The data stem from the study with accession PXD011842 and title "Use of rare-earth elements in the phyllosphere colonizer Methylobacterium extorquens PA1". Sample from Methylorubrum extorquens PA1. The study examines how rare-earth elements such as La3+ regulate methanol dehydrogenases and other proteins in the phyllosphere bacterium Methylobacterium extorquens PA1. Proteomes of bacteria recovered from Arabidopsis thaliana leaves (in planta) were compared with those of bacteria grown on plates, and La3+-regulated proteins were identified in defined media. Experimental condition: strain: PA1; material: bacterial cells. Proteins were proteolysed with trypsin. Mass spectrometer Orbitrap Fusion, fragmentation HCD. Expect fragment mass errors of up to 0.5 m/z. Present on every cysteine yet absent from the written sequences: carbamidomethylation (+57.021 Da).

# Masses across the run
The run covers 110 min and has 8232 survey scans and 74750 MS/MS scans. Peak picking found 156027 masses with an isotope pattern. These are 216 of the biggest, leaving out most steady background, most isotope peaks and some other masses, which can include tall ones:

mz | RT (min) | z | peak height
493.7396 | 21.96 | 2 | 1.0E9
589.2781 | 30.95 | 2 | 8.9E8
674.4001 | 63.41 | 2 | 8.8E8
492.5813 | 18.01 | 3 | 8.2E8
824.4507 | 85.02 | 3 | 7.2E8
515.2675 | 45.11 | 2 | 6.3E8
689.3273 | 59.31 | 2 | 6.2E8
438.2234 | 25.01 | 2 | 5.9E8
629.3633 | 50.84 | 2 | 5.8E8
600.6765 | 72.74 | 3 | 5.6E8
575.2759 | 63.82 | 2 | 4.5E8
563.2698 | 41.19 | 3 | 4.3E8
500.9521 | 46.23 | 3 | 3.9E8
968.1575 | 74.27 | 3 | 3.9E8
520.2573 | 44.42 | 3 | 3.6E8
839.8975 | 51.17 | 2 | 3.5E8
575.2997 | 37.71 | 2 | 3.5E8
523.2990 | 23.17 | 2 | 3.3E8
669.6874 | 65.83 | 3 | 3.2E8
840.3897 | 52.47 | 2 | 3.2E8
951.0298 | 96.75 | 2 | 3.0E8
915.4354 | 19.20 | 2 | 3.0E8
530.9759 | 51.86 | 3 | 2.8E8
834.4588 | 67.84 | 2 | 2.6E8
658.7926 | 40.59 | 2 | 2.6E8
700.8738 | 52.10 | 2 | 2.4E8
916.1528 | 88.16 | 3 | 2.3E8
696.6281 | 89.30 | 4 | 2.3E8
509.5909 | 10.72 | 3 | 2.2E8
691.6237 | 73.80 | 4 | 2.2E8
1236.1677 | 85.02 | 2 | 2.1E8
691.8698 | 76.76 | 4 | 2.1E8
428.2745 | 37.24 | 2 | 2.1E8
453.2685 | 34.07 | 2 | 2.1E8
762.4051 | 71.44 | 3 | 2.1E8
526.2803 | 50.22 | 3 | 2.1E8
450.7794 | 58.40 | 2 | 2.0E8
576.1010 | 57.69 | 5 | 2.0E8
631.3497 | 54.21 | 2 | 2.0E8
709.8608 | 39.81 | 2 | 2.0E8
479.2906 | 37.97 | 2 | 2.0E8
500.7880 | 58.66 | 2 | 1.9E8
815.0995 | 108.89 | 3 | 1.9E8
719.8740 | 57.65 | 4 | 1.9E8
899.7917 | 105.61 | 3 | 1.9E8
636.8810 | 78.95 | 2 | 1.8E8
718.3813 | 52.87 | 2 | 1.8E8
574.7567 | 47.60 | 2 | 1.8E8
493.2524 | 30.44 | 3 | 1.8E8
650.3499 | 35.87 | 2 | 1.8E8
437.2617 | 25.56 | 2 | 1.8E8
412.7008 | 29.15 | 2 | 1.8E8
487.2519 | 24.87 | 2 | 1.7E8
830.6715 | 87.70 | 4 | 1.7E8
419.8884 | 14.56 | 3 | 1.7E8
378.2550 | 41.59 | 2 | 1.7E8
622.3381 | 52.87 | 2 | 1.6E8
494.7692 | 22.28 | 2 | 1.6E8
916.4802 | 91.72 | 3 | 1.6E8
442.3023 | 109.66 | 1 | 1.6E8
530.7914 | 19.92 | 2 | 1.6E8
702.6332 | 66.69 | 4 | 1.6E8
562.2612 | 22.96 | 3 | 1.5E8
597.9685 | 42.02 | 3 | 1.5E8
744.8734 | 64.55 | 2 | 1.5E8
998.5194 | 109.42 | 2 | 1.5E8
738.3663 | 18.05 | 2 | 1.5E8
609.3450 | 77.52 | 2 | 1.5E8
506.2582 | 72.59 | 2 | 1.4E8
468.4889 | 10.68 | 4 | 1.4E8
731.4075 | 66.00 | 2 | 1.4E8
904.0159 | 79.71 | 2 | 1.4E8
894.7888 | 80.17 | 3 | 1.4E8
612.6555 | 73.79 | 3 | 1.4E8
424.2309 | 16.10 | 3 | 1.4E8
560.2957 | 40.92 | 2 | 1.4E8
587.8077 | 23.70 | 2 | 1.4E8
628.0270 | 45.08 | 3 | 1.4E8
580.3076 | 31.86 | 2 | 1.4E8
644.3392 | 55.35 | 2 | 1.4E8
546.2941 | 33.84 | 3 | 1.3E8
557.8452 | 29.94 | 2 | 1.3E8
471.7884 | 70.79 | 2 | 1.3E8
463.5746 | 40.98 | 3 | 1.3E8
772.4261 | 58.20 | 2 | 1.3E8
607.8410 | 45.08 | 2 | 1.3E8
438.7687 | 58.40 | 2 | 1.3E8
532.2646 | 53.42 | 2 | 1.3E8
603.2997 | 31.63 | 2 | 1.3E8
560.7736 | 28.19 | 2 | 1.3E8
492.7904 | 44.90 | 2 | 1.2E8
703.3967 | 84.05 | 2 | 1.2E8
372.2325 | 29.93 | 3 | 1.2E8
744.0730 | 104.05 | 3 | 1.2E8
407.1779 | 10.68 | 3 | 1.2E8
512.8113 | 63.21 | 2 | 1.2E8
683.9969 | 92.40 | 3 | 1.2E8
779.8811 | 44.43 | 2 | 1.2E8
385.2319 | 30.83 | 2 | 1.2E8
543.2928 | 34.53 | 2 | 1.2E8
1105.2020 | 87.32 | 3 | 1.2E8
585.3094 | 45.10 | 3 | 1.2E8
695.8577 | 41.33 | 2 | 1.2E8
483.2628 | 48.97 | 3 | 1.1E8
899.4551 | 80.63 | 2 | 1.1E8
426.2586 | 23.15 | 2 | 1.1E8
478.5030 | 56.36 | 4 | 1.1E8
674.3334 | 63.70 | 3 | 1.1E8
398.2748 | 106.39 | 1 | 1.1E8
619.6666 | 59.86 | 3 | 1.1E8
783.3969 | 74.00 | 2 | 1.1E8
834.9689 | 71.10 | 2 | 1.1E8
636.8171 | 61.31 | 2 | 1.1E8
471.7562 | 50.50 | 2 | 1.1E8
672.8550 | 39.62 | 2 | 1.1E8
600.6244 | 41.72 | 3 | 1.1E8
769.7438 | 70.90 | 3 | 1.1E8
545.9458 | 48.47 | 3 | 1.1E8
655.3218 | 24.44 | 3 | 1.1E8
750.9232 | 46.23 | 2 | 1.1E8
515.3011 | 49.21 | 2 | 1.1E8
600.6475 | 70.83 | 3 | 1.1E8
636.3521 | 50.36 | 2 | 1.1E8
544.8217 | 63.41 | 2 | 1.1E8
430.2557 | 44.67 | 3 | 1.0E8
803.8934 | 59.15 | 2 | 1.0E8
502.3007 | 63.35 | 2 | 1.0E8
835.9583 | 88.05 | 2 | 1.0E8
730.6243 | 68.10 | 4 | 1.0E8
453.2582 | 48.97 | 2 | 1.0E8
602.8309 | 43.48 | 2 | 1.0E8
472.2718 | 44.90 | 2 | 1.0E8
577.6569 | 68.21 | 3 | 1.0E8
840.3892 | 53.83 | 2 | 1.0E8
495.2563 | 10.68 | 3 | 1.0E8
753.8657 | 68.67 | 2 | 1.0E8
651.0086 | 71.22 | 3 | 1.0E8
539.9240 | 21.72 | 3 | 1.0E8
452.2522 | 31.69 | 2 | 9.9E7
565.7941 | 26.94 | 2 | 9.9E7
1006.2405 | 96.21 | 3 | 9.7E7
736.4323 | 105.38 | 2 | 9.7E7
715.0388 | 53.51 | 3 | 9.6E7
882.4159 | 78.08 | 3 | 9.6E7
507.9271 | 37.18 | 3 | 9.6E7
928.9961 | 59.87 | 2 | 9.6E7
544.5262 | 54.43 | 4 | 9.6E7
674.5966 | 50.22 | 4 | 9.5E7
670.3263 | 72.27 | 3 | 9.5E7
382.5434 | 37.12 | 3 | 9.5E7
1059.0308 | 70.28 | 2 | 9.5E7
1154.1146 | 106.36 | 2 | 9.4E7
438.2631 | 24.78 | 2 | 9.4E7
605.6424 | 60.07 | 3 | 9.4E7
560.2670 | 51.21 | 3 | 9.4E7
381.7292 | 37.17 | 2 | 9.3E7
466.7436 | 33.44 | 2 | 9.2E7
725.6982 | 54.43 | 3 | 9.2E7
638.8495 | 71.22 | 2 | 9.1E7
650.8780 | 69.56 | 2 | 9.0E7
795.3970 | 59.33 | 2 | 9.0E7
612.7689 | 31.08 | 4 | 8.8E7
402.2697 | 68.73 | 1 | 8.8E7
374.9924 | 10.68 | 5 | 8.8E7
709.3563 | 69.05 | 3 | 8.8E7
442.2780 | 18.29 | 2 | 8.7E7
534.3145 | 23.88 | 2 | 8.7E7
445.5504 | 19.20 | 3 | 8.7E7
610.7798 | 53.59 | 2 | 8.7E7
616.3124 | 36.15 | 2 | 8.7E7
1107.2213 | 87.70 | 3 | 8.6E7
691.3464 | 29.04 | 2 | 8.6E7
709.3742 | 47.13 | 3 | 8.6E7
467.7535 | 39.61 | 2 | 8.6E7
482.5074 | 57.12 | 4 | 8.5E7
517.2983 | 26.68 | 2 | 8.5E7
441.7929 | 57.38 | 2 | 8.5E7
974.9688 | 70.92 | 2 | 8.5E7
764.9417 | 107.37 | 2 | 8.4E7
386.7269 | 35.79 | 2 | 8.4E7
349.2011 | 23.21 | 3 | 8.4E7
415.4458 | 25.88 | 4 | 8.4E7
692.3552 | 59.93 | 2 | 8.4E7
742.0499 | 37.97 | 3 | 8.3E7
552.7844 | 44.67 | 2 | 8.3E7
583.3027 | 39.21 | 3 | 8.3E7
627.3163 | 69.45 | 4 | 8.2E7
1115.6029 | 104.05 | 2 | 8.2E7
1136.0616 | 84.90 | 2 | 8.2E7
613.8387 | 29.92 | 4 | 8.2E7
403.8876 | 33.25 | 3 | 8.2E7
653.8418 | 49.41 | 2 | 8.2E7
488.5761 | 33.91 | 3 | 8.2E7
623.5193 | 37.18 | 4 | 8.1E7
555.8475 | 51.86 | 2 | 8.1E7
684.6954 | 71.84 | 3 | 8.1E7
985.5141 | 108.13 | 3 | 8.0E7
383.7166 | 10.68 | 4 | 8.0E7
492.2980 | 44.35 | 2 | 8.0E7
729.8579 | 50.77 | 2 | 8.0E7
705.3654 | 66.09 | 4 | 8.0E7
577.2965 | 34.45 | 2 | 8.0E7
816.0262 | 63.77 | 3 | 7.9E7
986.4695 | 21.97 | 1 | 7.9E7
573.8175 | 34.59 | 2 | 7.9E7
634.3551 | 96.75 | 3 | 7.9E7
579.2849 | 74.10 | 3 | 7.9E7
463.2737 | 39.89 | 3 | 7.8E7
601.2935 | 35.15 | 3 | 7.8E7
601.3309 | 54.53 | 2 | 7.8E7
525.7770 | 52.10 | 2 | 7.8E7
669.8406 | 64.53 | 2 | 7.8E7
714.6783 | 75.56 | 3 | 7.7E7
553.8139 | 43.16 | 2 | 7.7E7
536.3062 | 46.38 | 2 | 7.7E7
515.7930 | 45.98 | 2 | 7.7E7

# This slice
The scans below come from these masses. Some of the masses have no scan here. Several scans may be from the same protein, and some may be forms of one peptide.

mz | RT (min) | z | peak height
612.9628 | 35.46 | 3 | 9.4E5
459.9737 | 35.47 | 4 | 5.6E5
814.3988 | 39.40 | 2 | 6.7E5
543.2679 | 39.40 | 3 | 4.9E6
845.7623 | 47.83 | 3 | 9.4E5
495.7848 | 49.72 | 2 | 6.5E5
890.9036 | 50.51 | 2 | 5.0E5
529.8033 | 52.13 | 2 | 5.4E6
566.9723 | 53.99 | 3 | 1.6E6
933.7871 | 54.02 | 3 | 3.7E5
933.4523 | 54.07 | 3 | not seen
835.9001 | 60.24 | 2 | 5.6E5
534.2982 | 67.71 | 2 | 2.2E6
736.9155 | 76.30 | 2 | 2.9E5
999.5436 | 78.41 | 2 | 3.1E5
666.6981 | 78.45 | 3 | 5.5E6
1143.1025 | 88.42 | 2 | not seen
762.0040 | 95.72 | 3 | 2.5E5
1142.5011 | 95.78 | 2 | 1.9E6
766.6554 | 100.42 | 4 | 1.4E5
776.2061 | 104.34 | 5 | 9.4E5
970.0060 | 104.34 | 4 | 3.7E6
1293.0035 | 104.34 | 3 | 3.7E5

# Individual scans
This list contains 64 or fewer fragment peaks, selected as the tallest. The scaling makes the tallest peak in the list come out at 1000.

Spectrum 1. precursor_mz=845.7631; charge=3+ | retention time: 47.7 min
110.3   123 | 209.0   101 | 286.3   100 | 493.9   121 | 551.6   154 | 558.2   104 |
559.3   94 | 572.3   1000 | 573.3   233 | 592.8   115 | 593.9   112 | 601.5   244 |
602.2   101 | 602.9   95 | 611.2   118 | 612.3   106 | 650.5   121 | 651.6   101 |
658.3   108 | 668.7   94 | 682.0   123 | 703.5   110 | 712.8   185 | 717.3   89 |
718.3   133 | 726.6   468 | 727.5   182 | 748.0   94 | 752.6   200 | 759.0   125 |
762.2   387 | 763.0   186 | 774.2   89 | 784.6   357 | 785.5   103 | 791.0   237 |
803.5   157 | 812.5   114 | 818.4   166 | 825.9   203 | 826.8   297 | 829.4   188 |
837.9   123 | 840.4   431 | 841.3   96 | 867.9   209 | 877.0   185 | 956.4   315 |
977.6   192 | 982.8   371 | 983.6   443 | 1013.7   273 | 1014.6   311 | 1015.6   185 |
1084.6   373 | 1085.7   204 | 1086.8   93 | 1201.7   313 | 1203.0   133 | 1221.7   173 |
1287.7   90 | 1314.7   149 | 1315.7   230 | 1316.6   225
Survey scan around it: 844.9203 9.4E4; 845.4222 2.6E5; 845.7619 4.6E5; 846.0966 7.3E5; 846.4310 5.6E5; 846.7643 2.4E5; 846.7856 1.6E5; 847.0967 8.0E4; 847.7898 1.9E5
Explained peaks: 110.3 imm. H, 572.3 y6, 573.3 y6 isotope, 601.5 b11 2+, 658.3 b12 2+, 703.5 y15 2+, 726.6 b13 2+, 762.2 b14 2+, 784.6 y8, 785.5 y8 isotope, 825.9 b16 2+, 956.4 y10, 982.8 b19 2+, 1013.7 y11, 1084.6 y12, 1085.7 y12 isotope, 1201.7 b11, 1221.7 y13, 1314.7 b12
Suggested sequence: TDRQPGFNTLAIHAGATPDPATGAR
Confidence: fairly high, 90%
Source protein: O-acetylhomoserine/O-acetylserine sulfhydrylase (Mchl_2764, B7KPL7, Methylorubrum extorquens)

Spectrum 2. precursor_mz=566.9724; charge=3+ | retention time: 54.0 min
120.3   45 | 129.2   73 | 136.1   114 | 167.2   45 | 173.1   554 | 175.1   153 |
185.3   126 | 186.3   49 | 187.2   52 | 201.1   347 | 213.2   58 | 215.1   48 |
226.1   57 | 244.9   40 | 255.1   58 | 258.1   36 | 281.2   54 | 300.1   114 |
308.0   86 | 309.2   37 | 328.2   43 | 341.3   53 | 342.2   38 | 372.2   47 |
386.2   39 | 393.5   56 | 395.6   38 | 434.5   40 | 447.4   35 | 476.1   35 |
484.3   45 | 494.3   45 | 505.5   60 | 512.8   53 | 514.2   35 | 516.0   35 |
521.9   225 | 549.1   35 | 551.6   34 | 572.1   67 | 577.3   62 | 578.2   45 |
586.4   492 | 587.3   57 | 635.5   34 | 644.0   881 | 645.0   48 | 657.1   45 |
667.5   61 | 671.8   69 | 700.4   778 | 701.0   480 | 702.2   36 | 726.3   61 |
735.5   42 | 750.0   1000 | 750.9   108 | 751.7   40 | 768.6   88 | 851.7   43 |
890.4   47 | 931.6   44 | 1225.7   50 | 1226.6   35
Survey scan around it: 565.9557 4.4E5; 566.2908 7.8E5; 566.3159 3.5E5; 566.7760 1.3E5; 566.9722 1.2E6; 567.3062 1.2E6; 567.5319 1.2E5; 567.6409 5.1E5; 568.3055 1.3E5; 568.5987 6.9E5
Explained peaks: 173.1 a2, 175.1 y1, 201.1 b2, 300.1 b3, 521.9 y9 2+, 586.4 y10 2+, 644.0 y11 2+, 700.4 y12 2+, 750.0 y13 2+
Suggested sequence: SLVLDEGTVPERLDR
Confidence: high, 99%
Source protein: Pseudouridine synthase (rluD, A0A2N9AWN0, Methylorubrum extorquens)

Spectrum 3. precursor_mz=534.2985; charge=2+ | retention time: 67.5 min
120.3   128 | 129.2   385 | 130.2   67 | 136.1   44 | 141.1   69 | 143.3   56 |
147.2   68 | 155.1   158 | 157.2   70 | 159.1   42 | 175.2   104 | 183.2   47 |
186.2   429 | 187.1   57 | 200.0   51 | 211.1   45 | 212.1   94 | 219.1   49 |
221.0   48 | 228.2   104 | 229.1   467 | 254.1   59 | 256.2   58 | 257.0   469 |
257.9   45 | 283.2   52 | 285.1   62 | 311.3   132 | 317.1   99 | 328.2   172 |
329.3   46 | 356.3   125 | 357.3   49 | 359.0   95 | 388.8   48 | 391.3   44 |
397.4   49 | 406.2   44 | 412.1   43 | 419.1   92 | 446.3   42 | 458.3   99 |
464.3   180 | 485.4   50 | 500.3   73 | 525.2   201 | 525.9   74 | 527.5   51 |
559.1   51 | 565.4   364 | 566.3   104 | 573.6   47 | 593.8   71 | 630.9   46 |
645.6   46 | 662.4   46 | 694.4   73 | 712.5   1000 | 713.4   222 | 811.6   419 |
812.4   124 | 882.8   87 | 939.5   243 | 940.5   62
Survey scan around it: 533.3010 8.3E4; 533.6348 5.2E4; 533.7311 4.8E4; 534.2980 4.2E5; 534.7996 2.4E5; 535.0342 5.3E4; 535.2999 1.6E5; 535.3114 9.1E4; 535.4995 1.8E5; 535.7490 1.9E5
Explained peaks: 120.3 imm. F, 129.2 b2, 147.2 y1, 186.2 b3, 229.1 a4, 257.0 b4, 317.1 y3, 328.2 a5, 356.3 b5, 446.3 y4-H2O, 464.3 y4, 485.4 b6-H2O, 525.2 precursor-H2O 2+, 565.4 y5, 566.3 y5 isotope, 694.4 y6-H2O, 712.5 y6, 713.4 y6 isotope, 811.6 y7, 812.4 y7 isotope, 882.8 y8, 939.5 y9, 940.5 y9 isotope
Suggested sequence: GAGAVFTFGLK
Confidence: high, 99%
Source protein: O-acetylhomoserine/O-acetylserine sulfhydrylase (Mchl_2764, B7KPL7, Methylorubrum extorquens)

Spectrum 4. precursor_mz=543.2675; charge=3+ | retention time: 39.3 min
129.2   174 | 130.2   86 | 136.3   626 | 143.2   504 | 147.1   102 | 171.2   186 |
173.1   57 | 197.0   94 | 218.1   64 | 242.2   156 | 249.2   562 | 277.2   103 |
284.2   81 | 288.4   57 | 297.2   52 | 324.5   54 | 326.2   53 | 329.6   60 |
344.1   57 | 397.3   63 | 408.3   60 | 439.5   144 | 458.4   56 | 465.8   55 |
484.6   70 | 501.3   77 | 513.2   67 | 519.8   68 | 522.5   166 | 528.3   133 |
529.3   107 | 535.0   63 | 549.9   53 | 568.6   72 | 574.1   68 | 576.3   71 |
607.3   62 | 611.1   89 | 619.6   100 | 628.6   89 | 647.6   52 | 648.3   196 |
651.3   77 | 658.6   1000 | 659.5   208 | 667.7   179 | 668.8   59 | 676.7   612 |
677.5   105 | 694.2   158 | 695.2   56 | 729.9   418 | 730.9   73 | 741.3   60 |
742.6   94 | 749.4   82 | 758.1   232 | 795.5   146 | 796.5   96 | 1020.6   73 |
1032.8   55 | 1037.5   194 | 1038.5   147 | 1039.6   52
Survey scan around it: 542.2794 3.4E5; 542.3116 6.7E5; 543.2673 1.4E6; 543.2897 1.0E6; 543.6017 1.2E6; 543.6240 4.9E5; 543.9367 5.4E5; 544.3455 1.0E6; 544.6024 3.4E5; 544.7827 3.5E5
Explained peaks: 136.3 imm. Y, 147.1 y1, 249.2 a2, 277.2 b2, 397.3 y3, 408.3 b8-H2O 2+, 607.3 b11-H2O 2+, 619.6 y10 2+, 648.3 y5, 676.7 y12 2+, 741.3 b13 2+, 758.1 y13 2+, 795.5 y6, 796.5 y6 isotope, 1037.5 y8, 1038.5 y8 isotope
Suggested sequence: LYGGSINQFNHSYK
Confidence: high, 99%
Source protein: O-acetylhomoserine/O-acetylserine sulfhydrylase (Mchl_2764, B7KPL7, Methylorubrum extorquens)

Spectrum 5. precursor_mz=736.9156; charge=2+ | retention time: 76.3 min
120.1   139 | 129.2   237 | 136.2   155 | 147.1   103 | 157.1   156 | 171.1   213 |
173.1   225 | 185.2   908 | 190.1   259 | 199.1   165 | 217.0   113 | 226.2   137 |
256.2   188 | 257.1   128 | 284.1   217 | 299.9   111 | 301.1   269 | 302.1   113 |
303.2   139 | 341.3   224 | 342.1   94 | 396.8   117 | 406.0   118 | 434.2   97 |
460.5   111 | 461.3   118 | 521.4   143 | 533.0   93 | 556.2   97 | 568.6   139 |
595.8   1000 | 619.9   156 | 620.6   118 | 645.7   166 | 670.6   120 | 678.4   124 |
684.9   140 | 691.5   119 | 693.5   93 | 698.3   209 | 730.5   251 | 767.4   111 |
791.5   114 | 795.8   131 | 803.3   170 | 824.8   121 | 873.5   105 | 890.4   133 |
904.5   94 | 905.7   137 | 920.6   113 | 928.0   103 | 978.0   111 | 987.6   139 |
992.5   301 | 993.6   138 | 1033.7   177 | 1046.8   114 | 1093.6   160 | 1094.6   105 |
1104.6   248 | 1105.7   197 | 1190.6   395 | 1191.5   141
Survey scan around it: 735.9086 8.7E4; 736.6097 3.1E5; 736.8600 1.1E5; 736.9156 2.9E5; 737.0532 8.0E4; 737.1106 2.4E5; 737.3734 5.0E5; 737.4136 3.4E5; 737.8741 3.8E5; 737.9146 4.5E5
Explained peaks: 120.1 imm. F, 157.1 y1-H2O or a2, 185.2 b2, 256.2 b3, 303.2 y3, 341.3 a4, 521.4 y5, 691.5 y7, 904.5 y9, 1033.7 y10, 1104.6 y11, 1105.7 y11 isotope
Suggested sequence: LAAIAENVAVAFGAR
Confidence: high, 99%
Source protein: Amidohydrolase (BK022_18000, A0A1S1P2S0, Methylorubrum extorquens)

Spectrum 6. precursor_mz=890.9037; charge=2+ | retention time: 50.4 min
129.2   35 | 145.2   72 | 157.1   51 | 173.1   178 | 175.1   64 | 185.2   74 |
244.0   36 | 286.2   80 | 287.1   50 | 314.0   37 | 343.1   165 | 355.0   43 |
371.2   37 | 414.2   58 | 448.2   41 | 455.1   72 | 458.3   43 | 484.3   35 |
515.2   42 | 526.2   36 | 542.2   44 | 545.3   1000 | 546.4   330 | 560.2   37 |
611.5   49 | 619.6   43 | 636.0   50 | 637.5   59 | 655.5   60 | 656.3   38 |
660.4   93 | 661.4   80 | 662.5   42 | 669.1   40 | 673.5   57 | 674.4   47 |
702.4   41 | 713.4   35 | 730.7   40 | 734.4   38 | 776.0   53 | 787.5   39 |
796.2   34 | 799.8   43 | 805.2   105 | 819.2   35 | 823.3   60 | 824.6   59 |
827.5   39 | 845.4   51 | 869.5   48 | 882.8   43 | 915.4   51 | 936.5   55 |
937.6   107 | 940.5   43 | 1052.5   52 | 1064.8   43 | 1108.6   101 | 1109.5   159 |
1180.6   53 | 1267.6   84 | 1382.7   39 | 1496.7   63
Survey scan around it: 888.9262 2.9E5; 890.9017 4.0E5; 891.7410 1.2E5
Explained peaks: 145.2 a2, 157.1 y1-H2O, 173.1 b2, 175.1 y1, 286.2 b3, 343.1 b4, 448.2 y4, 515.2 b6, 545.3 y5, 546.4 y5 isotope, 655.5 b8-H2O, 660.4 y6, 673.5 b8, 702.4 a9, 805.2 y16 2+ or y7-H2O, 823.3 y7, 827.5 b10-H2O, 845.4 b10, 936.5 y8, 940.5 b11-H2O, 1108.6 y10
Suggested sequence: TAIGGDSAGDLYDPGSER
Confidence: high, 99%
Source protein: Efflux RND transporter permease subunit (KEC54_07030, A0AAX3WIT2, Methylorubrum extorquens)

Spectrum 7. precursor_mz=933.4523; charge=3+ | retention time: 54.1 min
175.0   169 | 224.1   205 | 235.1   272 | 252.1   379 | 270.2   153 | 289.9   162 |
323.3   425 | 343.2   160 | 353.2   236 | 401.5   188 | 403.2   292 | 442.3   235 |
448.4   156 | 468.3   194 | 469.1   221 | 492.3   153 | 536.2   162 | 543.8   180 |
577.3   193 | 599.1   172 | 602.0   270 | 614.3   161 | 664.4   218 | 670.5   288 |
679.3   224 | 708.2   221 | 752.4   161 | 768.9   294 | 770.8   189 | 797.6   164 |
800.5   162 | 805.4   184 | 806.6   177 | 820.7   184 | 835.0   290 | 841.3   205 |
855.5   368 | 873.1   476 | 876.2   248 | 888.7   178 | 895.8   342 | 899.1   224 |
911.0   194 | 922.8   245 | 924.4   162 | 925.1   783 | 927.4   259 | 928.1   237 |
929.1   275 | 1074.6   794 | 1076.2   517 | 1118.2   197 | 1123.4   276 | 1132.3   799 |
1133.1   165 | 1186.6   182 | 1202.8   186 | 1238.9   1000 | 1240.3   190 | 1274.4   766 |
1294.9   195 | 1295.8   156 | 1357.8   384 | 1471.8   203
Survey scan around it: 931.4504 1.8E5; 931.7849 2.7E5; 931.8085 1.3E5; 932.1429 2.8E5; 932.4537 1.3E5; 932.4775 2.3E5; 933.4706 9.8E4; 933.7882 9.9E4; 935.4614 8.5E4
Explained peaks: 175.0 y1, 224.1 a2, 252.1 b2, 323.3 b3, 536.2 b5, 841.3 y7-NH3, 888.7 y15 2+, 895.8 y23 3+, 1074.6 y18 2+, 1132.3 y19 2+, 1186.6 b10, 1238.9 y21 2+, 1274.4 y22 2+
Suggested sequence: NHANVDWVSYPGLESDRYHALAQR
Confidence: fairly high, 90%
Source protein: O-acetylhomoserine/O-acetylserine sulfhydrylase (Mchl_2764, B7KPL7, Methylorubrum extorquens)

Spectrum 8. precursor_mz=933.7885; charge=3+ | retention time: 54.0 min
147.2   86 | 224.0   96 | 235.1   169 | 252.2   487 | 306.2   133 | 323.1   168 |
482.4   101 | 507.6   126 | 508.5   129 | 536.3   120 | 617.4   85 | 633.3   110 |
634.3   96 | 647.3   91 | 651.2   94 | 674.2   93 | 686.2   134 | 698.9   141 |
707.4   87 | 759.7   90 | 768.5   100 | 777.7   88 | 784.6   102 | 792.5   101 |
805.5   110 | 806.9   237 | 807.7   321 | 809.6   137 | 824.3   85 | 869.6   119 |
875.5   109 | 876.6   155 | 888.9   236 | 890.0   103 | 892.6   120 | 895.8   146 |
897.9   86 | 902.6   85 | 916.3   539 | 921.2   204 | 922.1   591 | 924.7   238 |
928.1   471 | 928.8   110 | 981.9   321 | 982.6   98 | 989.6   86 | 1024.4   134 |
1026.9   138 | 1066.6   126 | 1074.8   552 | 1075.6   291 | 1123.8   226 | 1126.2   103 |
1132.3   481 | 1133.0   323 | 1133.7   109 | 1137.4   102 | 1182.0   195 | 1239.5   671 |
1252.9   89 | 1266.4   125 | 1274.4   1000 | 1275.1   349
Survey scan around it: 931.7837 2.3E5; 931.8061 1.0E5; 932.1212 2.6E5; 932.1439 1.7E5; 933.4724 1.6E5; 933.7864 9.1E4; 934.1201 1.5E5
Explained peaks: 224.0 a2, 235.1 b2-NH3, 252.2 b2, 306.2 b3-NH3, 323.1 b3, 536.3 b5, 651.2 b6, 806.9 y14 2+, 875.5 b23 3+, 888.9 y15 2+, 895.8 y23 3+, 981.9 y17 2+, 1074.8 y18 2+, 1132.3 y19 2+, 1182.0 y20 2+, 1274.4 y22 2+
Suggested sequence: NHANVDWVSYPGLESDRYHALAQR with an M+1 precursor
Confidence: fairly high, 85%
Source protein: O-acetylhomoserine/O-acetylserine sulfhydrylase (Mchl_2764, B7KPL7, Methylorubrum extorquens)

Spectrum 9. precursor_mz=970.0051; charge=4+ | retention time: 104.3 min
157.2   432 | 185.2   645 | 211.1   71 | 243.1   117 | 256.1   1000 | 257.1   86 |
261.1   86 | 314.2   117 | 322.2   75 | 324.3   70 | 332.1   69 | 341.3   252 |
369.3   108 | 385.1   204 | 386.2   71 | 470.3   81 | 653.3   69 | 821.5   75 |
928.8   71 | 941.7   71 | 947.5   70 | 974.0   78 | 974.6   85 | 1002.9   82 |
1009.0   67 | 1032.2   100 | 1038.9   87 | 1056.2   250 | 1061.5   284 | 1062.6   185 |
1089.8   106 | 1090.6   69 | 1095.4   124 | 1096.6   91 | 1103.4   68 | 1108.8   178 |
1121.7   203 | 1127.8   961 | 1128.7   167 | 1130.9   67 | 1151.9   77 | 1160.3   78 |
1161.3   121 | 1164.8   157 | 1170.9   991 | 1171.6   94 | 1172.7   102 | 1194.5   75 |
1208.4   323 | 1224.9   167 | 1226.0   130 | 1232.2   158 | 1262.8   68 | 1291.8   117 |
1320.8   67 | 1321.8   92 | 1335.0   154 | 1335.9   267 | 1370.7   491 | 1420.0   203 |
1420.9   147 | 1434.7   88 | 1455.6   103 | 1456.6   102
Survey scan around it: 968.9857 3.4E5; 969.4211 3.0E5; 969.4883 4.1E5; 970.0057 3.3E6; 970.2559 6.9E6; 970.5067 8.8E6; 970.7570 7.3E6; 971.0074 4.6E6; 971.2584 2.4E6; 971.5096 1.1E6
Explained peaks: 157.2 a2, 185.2 b2, 243.1 y2-H2O, 256.1 b3, 261.1 y2, 314.2 y3-H2O, 341.3 a4, 369.3 b4, 385.1 y4-H2O, 470.3 a5, 821.5 y15 2+, 928.8 y17 2+, 947.5 y9-NH3, 1032.2 y30 3+, 1061.5 y10, 1062.6 y10 isotope, 1171.6 y11-H2O, 1172.7 y11-NH3, 1194.5 y22 2+, 1208.4 y36 3+, 1262.8 y23 2+, 1320.8 y12, 1335.0 y25 2+, 1335.9 b28-H2O 2+ or b16-H2O, 1420.0 y27 2+, 1455.6 y28 2+
Suggested sequence: IAALEGGTAALAVASGHAAEFLTLHALMQPGDEFIAANK
Confidence: fairly high, 90%
Source protein: O-acetylhomoserine/O-acetylserine sulfhydrylase (Mchl_2764, B7KPL7, Methylorubrum extorquens)

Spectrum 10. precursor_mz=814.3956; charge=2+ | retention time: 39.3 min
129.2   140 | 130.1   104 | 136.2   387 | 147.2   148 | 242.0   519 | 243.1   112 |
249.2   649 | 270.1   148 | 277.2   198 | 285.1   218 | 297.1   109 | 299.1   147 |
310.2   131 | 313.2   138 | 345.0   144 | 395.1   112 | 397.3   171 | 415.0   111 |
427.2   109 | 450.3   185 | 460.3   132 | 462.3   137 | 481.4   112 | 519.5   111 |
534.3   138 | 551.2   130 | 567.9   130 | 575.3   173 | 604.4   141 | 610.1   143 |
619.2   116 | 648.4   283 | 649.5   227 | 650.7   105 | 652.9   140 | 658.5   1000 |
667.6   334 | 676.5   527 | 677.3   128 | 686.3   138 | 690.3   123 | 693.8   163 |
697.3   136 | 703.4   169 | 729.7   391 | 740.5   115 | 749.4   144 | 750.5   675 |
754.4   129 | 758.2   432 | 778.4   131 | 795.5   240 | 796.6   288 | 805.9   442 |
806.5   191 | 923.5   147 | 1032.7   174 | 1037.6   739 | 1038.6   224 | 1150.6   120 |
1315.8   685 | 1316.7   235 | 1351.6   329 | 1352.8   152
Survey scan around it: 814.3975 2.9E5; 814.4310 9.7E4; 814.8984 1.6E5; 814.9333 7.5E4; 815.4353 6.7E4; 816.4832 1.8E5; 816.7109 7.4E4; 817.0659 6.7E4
The same neutral mass as scan 4, at another charge and at about the same time. Recurring here: scan 4's b2, y1, y3, y5, y6, y8, y12 2+ and y13 2+.
Explained peaks: 129.2 y1-H2O, 136.2 imm. Y, 147.2 y1, 249.2 a2, 277.2 b2, 310.2 y2, 397.3 y3, 450.3 a5, 460.3 b5-H2O, 462.3 y7 2+, 519.5 y8 2+, 534.3 y4, 648.4 y5, 676.5 y12 2+, 758.2 y13 2+, 778.4 y6-NH3, 795.5 y6, 805.9 precursor-H2O 2+, 923.5 y7, 1037.6 y8, 1038.6 y8 isotope, 1150.6 y9, 1351.6 y12, 1352.8 y12 isotope
Suggested sequence: LYGGSINQFNHSYK
Confidence: high, 99%
Source protein: O-acetylhomoserine/O-acetylserine sulfhydrylase (Mchl_2764, B7KPL7, Methylorubrum extorquens)

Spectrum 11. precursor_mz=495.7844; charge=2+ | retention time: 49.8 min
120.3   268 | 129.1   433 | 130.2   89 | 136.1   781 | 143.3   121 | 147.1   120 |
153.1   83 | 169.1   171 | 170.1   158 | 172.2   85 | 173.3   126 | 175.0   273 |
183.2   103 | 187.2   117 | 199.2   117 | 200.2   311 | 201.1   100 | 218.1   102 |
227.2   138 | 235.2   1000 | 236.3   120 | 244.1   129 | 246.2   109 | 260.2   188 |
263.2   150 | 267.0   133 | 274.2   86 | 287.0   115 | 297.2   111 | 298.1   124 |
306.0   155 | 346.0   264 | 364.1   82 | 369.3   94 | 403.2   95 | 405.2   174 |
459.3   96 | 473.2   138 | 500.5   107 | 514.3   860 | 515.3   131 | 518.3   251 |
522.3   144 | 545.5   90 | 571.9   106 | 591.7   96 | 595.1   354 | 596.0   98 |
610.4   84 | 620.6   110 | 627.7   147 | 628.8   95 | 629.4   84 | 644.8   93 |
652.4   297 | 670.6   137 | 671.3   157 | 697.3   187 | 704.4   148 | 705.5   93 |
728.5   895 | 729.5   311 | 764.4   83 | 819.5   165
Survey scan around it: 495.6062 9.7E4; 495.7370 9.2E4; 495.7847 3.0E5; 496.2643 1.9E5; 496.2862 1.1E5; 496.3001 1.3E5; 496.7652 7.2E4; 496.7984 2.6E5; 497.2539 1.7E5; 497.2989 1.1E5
Explained peaks: 235.2 a2, 263.2 b2, 364.1 b3, 514.3 y4, 515.3 y4 isotope, 728.5 y6, 729.5 y6 isotope
Suggested sequence: YVTIPIER
Confidence: medium, 70%
Source protein: Efflux RND transporter permease subunit (KEC54_07030, A0AAX3WIT2, Methylorubrum extorquens), if the peptide is right

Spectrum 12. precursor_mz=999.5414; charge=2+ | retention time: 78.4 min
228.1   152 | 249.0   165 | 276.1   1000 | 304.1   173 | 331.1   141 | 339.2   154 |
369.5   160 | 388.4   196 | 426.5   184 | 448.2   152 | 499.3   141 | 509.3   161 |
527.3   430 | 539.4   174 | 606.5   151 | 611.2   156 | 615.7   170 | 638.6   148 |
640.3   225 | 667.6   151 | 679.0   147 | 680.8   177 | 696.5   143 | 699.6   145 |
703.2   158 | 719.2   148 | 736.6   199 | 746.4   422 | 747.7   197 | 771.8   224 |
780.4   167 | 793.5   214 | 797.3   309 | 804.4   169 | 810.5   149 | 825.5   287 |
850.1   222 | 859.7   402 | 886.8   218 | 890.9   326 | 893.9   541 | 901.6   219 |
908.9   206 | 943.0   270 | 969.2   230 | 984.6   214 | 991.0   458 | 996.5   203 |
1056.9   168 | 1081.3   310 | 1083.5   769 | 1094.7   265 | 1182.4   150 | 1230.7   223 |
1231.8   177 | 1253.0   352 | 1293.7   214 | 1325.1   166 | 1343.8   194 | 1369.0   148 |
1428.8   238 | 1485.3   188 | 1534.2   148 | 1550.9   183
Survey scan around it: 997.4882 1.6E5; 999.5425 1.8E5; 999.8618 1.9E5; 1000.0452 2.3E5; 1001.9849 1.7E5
Explained peaks: 276.1 y2, 448.2 y4, 499.3 a5, 509.3 b5-H2O, 527.3 b5, 736.6 y13 2+, 746.4 y7, 850.1 y15 2+, 893.9 y16 2+, 943.0 y17 2+, 984.6 b9-H2O, 991.0 precursor-H2O 2+, 996.5 y9, 1083.5 y10, 1230.7 y11, 1231.8 y11 isotope, 1343.8 y12, 1550.9 b14
Suggested sequence: LVSNLQLFSHLANIGDTR
Confidence: high, 99%
Source protein: O-acetylhomoserine/O-acetylserine sulfhydrylase (Mchl_2764, B7KPL7, Methylorubrum extorquens)

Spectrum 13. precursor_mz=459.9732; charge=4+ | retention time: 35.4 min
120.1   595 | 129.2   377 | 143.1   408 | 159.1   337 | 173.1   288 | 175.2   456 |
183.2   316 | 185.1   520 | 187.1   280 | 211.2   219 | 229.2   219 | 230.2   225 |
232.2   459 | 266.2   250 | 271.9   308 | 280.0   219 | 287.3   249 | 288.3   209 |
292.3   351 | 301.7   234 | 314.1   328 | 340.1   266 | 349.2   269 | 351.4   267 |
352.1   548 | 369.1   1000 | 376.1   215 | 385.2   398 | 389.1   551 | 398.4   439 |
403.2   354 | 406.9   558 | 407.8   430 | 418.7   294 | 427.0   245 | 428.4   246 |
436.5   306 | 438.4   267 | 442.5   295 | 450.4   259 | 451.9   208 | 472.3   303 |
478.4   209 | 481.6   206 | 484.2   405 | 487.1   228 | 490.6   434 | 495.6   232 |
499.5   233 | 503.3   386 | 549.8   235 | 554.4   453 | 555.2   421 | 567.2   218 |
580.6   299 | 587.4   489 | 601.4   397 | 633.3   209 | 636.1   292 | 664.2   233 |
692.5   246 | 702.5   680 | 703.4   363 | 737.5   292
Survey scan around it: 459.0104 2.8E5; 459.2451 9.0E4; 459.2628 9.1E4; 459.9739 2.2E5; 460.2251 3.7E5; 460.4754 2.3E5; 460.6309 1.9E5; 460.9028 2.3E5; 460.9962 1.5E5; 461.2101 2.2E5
Explained peaks: 120.1 imm. F, 175.2 y1, 230.2 b2, 232.2 y2, 340.1 b6 2+, 369.1 y3, 484.2 y4, 555.2 y5, 702.5 y6, 703.4 y6 isotope
Suggested sequence: NDLAHQGLSAQFADHGR
Confidence: high, 99%
Source protein: Pseudouridine synthase (rluD, A0A2N9AWN0, Methylorubrum extorquens)

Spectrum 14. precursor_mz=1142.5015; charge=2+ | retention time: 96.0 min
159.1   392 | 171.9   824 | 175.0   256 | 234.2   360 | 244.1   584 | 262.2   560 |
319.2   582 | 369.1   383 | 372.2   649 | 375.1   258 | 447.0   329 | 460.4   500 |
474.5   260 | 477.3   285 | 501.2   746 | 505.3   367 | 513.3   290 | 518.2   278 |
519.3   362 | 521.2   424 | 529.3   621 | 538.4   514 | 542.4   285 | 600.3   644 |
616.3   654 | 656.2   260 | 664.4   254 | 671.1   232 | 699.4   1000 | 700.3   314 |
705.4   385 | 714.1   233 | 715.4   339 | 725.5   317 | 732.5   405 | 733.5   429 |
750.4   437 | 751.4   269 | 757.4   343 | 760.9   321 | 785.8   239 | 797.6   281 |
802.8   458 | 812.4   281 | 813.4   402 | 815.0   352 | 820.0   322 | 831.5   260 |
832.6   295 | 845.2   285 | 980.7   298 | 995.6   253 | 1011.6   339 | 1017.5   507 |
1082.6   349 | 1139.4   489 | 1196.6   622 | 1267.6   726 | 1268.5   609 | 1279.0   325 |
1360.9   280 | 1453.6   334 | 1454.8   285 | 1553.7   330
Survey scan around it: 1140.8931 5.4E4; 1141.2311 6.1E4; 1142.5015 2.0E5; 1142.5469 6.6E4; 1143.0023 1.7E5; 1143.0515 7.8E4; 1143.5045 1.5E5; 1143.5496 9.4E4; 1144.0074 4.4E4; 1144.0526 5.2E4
Explained peaks: 159.1 imm. W, 175.0 y1, 234.2 a2, 244.1 b2-H2O, 262.2 b2, 319.2 b3, 477.3 a4, 505.3 b4, 538.4 y4, 715.4 b6-NH3, 732.5 b6, 750.4 y6, 751.4 y6 isotope, 831.5 b7, 1017.5 b8, 1196.6 y10, 1267.6 y11, 1268.5 y11 isotope, 1453.6 y12
Suggested sequence: NFGWQVVWADTDDPDSFER
Confidence: high, 99%
Source protein: O-acetylhomoserine/O-acetylserine sulfhydrylase (Mchl_2764, B7KPL7, Methylorubrum extorquens)

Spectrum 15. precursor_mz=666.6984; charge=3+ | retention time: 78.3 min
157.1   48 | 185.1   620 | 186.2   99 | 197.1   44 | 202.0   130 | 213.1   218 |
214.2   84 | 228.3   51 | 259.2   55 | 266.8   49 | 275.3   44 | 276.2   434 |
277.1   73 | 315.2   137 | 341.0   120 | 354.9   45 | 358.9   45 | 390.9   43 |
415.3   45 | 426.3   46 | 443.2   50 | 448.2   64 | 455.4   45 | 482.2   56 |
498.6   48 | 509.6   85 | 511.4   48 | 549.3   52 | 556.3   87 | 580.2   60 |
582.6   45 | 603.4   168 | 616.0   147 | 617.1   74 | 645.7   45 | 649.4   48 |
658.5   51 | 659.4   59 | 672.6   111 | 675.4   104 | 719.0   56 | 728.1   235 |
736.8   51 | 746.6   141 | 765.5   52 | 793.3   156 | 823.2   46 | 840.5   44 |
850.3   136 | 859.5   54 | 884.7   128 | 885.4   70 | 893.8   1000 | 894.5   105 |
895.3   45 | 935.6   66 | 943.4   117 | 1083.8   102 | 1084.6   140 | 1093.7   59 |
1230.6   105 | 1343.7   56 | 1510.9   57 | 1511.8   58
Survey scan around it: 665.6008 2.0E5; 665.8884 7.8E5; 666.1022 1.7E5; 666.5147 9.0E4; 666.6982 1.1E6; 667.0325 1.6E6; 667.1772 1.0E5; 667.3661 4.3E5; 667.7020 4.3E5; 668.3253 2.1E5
The same neutral mass as scan 12, in a different charge state and at about the same time. Shared peaks include that scan's y4, y7, y10, y11, y12, y15 2+, y16 2+ and y17 2+.
Explained peaks: 157.1 y1-H2O, 185.1 a2, 213.1 b2, 259.2 y2-NH3, 276.2 y2, 448.2 y4, 616.0 y11 2+, 658.5 y6-NH3, 672.6 y12 2+, 675.4 y6, 746.6 y7, 793.3 y14 2+, 850.3 y15 2+, 859.5 y8, 884.7 y16-H2O 2+, 893.8 y16 2+, 943.4 y17 2+, 1083.8 y10, 1230.6 y11, 1343.7 y12
Suggested sequence: LVSNLQLFSHLANIGDTR
Confidence: high, 99%
Source protein: O-acetylhomoserine/O-acetylserine sulfhydrylase (Mchl_2764, B7KPL7, Methylorubrum extorquens)

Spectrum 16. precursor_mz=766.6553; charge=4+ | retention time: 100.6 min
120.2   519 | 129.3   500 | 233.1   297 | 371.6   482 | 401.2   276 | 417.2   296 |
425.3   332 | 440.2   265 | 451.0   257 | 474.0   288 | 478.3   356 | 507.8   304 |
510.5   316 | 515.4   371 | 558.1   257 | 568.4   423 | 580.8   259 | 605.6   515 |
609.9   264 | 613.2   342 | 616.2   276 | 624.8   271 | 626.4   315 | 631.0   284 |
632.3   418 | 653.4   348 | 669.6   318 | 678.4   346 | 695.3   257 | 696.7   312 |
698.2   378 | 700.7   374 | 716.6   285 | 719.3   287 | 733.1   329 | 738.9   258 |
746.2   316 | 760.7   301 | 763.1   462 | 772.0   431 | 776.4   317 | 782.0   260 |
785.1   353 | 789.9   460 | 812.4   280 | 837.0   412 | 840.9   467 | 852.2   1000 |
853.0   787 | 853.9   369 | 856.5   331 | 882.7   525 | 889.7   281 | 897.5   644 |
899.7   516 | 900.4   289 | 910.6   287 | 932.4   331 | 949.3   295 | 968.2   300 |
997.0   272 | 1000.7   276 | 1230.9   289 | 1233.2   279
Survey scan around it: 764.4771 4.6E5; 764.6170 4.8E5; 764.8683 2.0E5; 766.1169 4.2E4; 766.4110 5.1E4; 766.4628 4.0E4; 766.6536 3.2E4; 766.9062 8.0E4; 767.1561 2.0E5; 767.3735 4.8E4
Explained peaks: none
Suggested sequence: no reliable match

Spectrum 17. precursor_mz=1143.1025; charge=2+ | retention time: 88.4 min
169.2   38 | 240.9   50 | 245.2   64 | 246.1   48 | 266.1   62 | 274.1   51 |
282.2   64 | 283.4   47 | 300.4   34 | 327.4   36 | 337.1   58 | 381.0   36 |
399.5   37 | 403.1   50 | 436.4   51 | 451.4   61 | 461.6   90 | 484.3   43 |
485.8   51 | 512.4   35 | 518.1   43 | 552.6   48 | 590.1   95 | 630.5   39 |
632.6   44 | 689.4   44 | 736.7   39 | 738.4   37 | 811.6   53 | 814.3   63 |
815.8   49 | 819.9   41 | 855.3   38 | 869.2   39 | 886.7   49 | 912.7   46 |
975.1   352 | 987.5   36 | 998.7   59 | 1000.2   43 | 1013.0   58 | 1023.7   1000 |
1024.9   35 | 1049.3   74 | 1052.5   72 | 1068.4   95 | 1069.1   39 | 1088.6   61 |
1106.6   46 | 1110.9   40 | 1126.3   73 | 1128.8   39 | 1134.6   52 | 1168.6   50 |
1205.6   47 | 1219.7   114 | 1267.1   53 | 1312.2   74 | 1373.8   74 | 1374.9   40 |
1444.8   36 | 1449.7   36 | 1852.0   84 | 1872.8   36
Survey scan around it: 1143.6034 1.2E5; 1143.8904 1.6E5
Explained peaks: 169.2 b2, 274.1 y2, 337.1 b4, 403.1 y3, 975.1 y17 2+, 1023.7 y18 2+, 1219.7 b12-NH3, 1373.8 y12, 1374.9 y12 isotope, 1444.8 y13, 1852.0 y16
Suggested sequence: APAPPPYFAPVQPYSIVSEVR
Confidence: fairly high, 90%
Source protein: Acyloxyacyl hydrolase (KEC54_08880, A0A1P8QWJ4, Methylorubrum extorquens)

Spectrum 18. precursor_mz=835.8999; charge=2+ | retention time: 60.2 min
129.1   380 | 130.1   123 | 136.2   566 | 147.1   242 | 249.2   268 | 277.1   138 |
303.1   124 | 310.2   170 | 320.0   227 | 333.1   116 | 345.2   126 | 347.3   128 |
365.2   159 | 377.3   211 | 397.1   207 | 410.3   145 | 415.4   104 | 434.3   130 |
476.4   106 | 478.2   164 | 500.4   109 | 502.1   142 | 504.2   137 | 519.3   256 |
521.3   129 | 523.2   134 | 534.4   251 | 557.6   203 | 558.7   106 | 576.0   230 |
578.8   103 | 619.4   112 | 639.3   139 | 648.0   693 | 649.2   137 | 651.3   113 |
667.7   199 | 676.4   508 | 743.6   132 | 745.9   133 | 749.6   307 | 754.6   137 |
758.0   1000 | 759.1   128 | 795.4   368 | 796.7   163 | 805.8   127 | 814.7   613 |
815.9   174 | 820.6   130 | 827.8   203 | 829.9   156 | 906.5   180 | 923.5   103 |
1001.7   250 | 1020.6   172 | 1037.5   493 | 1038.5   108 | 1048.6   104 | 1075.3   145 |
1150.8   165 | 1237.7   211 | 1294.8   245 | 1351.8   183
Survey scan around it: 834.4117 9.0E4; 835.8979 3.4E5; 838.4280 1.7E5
Relative to scan 4, the neutral mass is about 43.00 Da heavier. Recurring here: scan 4's y1, y3, y6, y8, y10 2+, y12 2+ and y13 2+.
Explained peaks: 129.1 a1, 136.2 imm. Y, 147.1 y1, 310.2 y2, 377.3 b3, 397.1 y3, 434.3 b4, 519.3 y8 2+, 521.3 b5, 534.4 y4, 576.0 y9 2+, 619.4 y10 2+, 648.0 y11 2+, 676.4 y12 2+, 758.0 y13 2+, 795.4 y6, 906.5 y7-NH3, 923.5 y7, 1037.5 y8, 1038.5 y8 isotope, 1150.8 y9, 1237.7 y10, 1294.8 y11, 1351.8 y12
Suggested sequence: [Carbamyl]-LYGGSINQFNHSYK
Confidence: fairly high, 85%
Source protein: O-acetylhomoserine/O-acetylserine sulfhydrylase (Mchl_2764, B7KPL7, Methylorubrum extorquens)

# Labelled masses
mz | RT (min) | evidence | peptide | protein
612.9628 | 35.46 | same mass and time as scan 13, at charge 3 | NDLAHQGLSAQFADHGR | rluD
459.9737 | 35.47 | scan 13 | NDLAHQGLSAQFADHGR | rluD
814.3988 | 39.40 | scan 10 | LYGGSINQFNHSYK | O-acetylhomoserine/O-acetylserine sulfhydrylase (B7KPL7)
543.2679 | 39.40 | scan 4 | LYGGSINQFNHSYK | O-acetylhomoserine/O-acetylserine sulfhydrylase (B7KPL7)
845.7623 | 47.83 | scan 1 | TDRQPGFNTLAIHAGATPDPATGAR | O-acetylhomoserine/O-acetylserine sulfhydrylase (B7KPL7)
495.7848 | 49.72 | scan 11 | YVTIPIER (uncertain) | Efflux RND transporter permease subunit (A0AAX3WIT2), if the peptide is right
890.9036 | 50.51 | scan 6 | TAIGGDSAGDLYDPGSER | Efflux RND transporter permease subunit (A0AAX3WIT2)
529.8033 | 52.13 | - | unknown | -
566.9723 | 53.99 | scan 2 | SLVLDEGTVPERLDR | rluD
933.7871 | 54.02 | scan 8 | NHANVDWVSYPGLESDRYHALAQR with an M+1 precursor | O-acetylhomoserine/O-acetylserine sulfhydrylase (B7KPL7)
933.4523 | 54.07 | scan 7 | NHANVDWVSYPGLESDRYHALAQR | O-acetylhomoserine/O-acetylserine sulfhydrylase (B7KPL7)
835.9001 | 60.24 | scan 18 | [Carbamyl]-LYGGSINQFNHSYK | O-acetylhomoserine/O-acetylserine sulfhydrylase (B7KPL7)
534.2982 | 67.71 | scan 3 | GAGAVFTFGLK | O-acetylhomoserine/O-acetylserine sulfhydrylase (B7KPL7)
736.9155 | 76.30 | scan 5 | LAAIAENVAVAFGAR | Amidohydrolase (A0A1S1P2S0)
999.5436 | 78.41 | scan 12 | LVSNLQLFSHLANIGDTR | O-acetylhomoserine/O-acetylserine sulfhydrylase (B7KPL7)
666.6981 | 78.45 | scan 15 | LVSNLQLFSHLANIGDTR | O-acetylhomoserine/O-acetylserine sulfhydrylase (B7KPL7)
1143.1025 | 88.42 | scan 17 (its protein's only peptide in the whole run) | APAPPPYFAPVQPYSIVSEVR | Acyloxyacyl hydrolase (A0A1P8QWJ4) (rests on one peptide)
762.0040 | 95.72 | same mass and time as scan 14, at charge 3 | NFGWQVVWADTDDPDSFER | O-acetylhomoserine/O-acetylserine sulfhydrylase (B7KPL7)
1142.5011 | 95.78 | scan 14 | NFGWQVVWADTDDPDSFER | O-acetylhomoserine/O-acetylserine sulfhydrylase (B7KPL7)
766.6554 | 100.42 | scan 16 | unknown | -
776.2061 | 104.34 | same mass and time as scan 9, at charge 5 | IAALEGGTAALAVASGHAAEFLTLHALMQPGDEFIAANK | O-acetylhomoserine/O-acetylserine sulfhydrylase (B7KPL7)
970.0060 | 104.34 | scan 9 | IAALEGGTAALAVASGHAAEFLTLHALMQPGDEFIAANK | O-acetylhomoserine/O-acetylserine sulfhydrylase (B7KPL7)
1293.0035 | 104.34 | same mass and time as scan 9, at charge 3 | IAALEGGTAALAVASGHAAEFLTLHALMQPGDEFIAANK | O-acetylhomoserine/O-acetylserine sulfhydrylase (B7KPL7)

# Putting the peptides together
- Scans 1, 3, 4, 7, 8, 9, 10, 12, 14, 15 and 18: 7 peptides of O-acetylhomoserine/O-acetylserine sulfhydrylase (Mchl_2764, B7KPL7, Methylorubrum extorquens). These scans cover residues 2-26, 72-143, 311-334, 339-349 and 358-375 of its 426 residues.
- Scans 2 and 13: 2 peptides of Pseudouridine synthase (rluD, A0A2N9AWN0, Methylorubrum extorquens). These scans cover residues 23-37 and 170-186 of its 343 residues.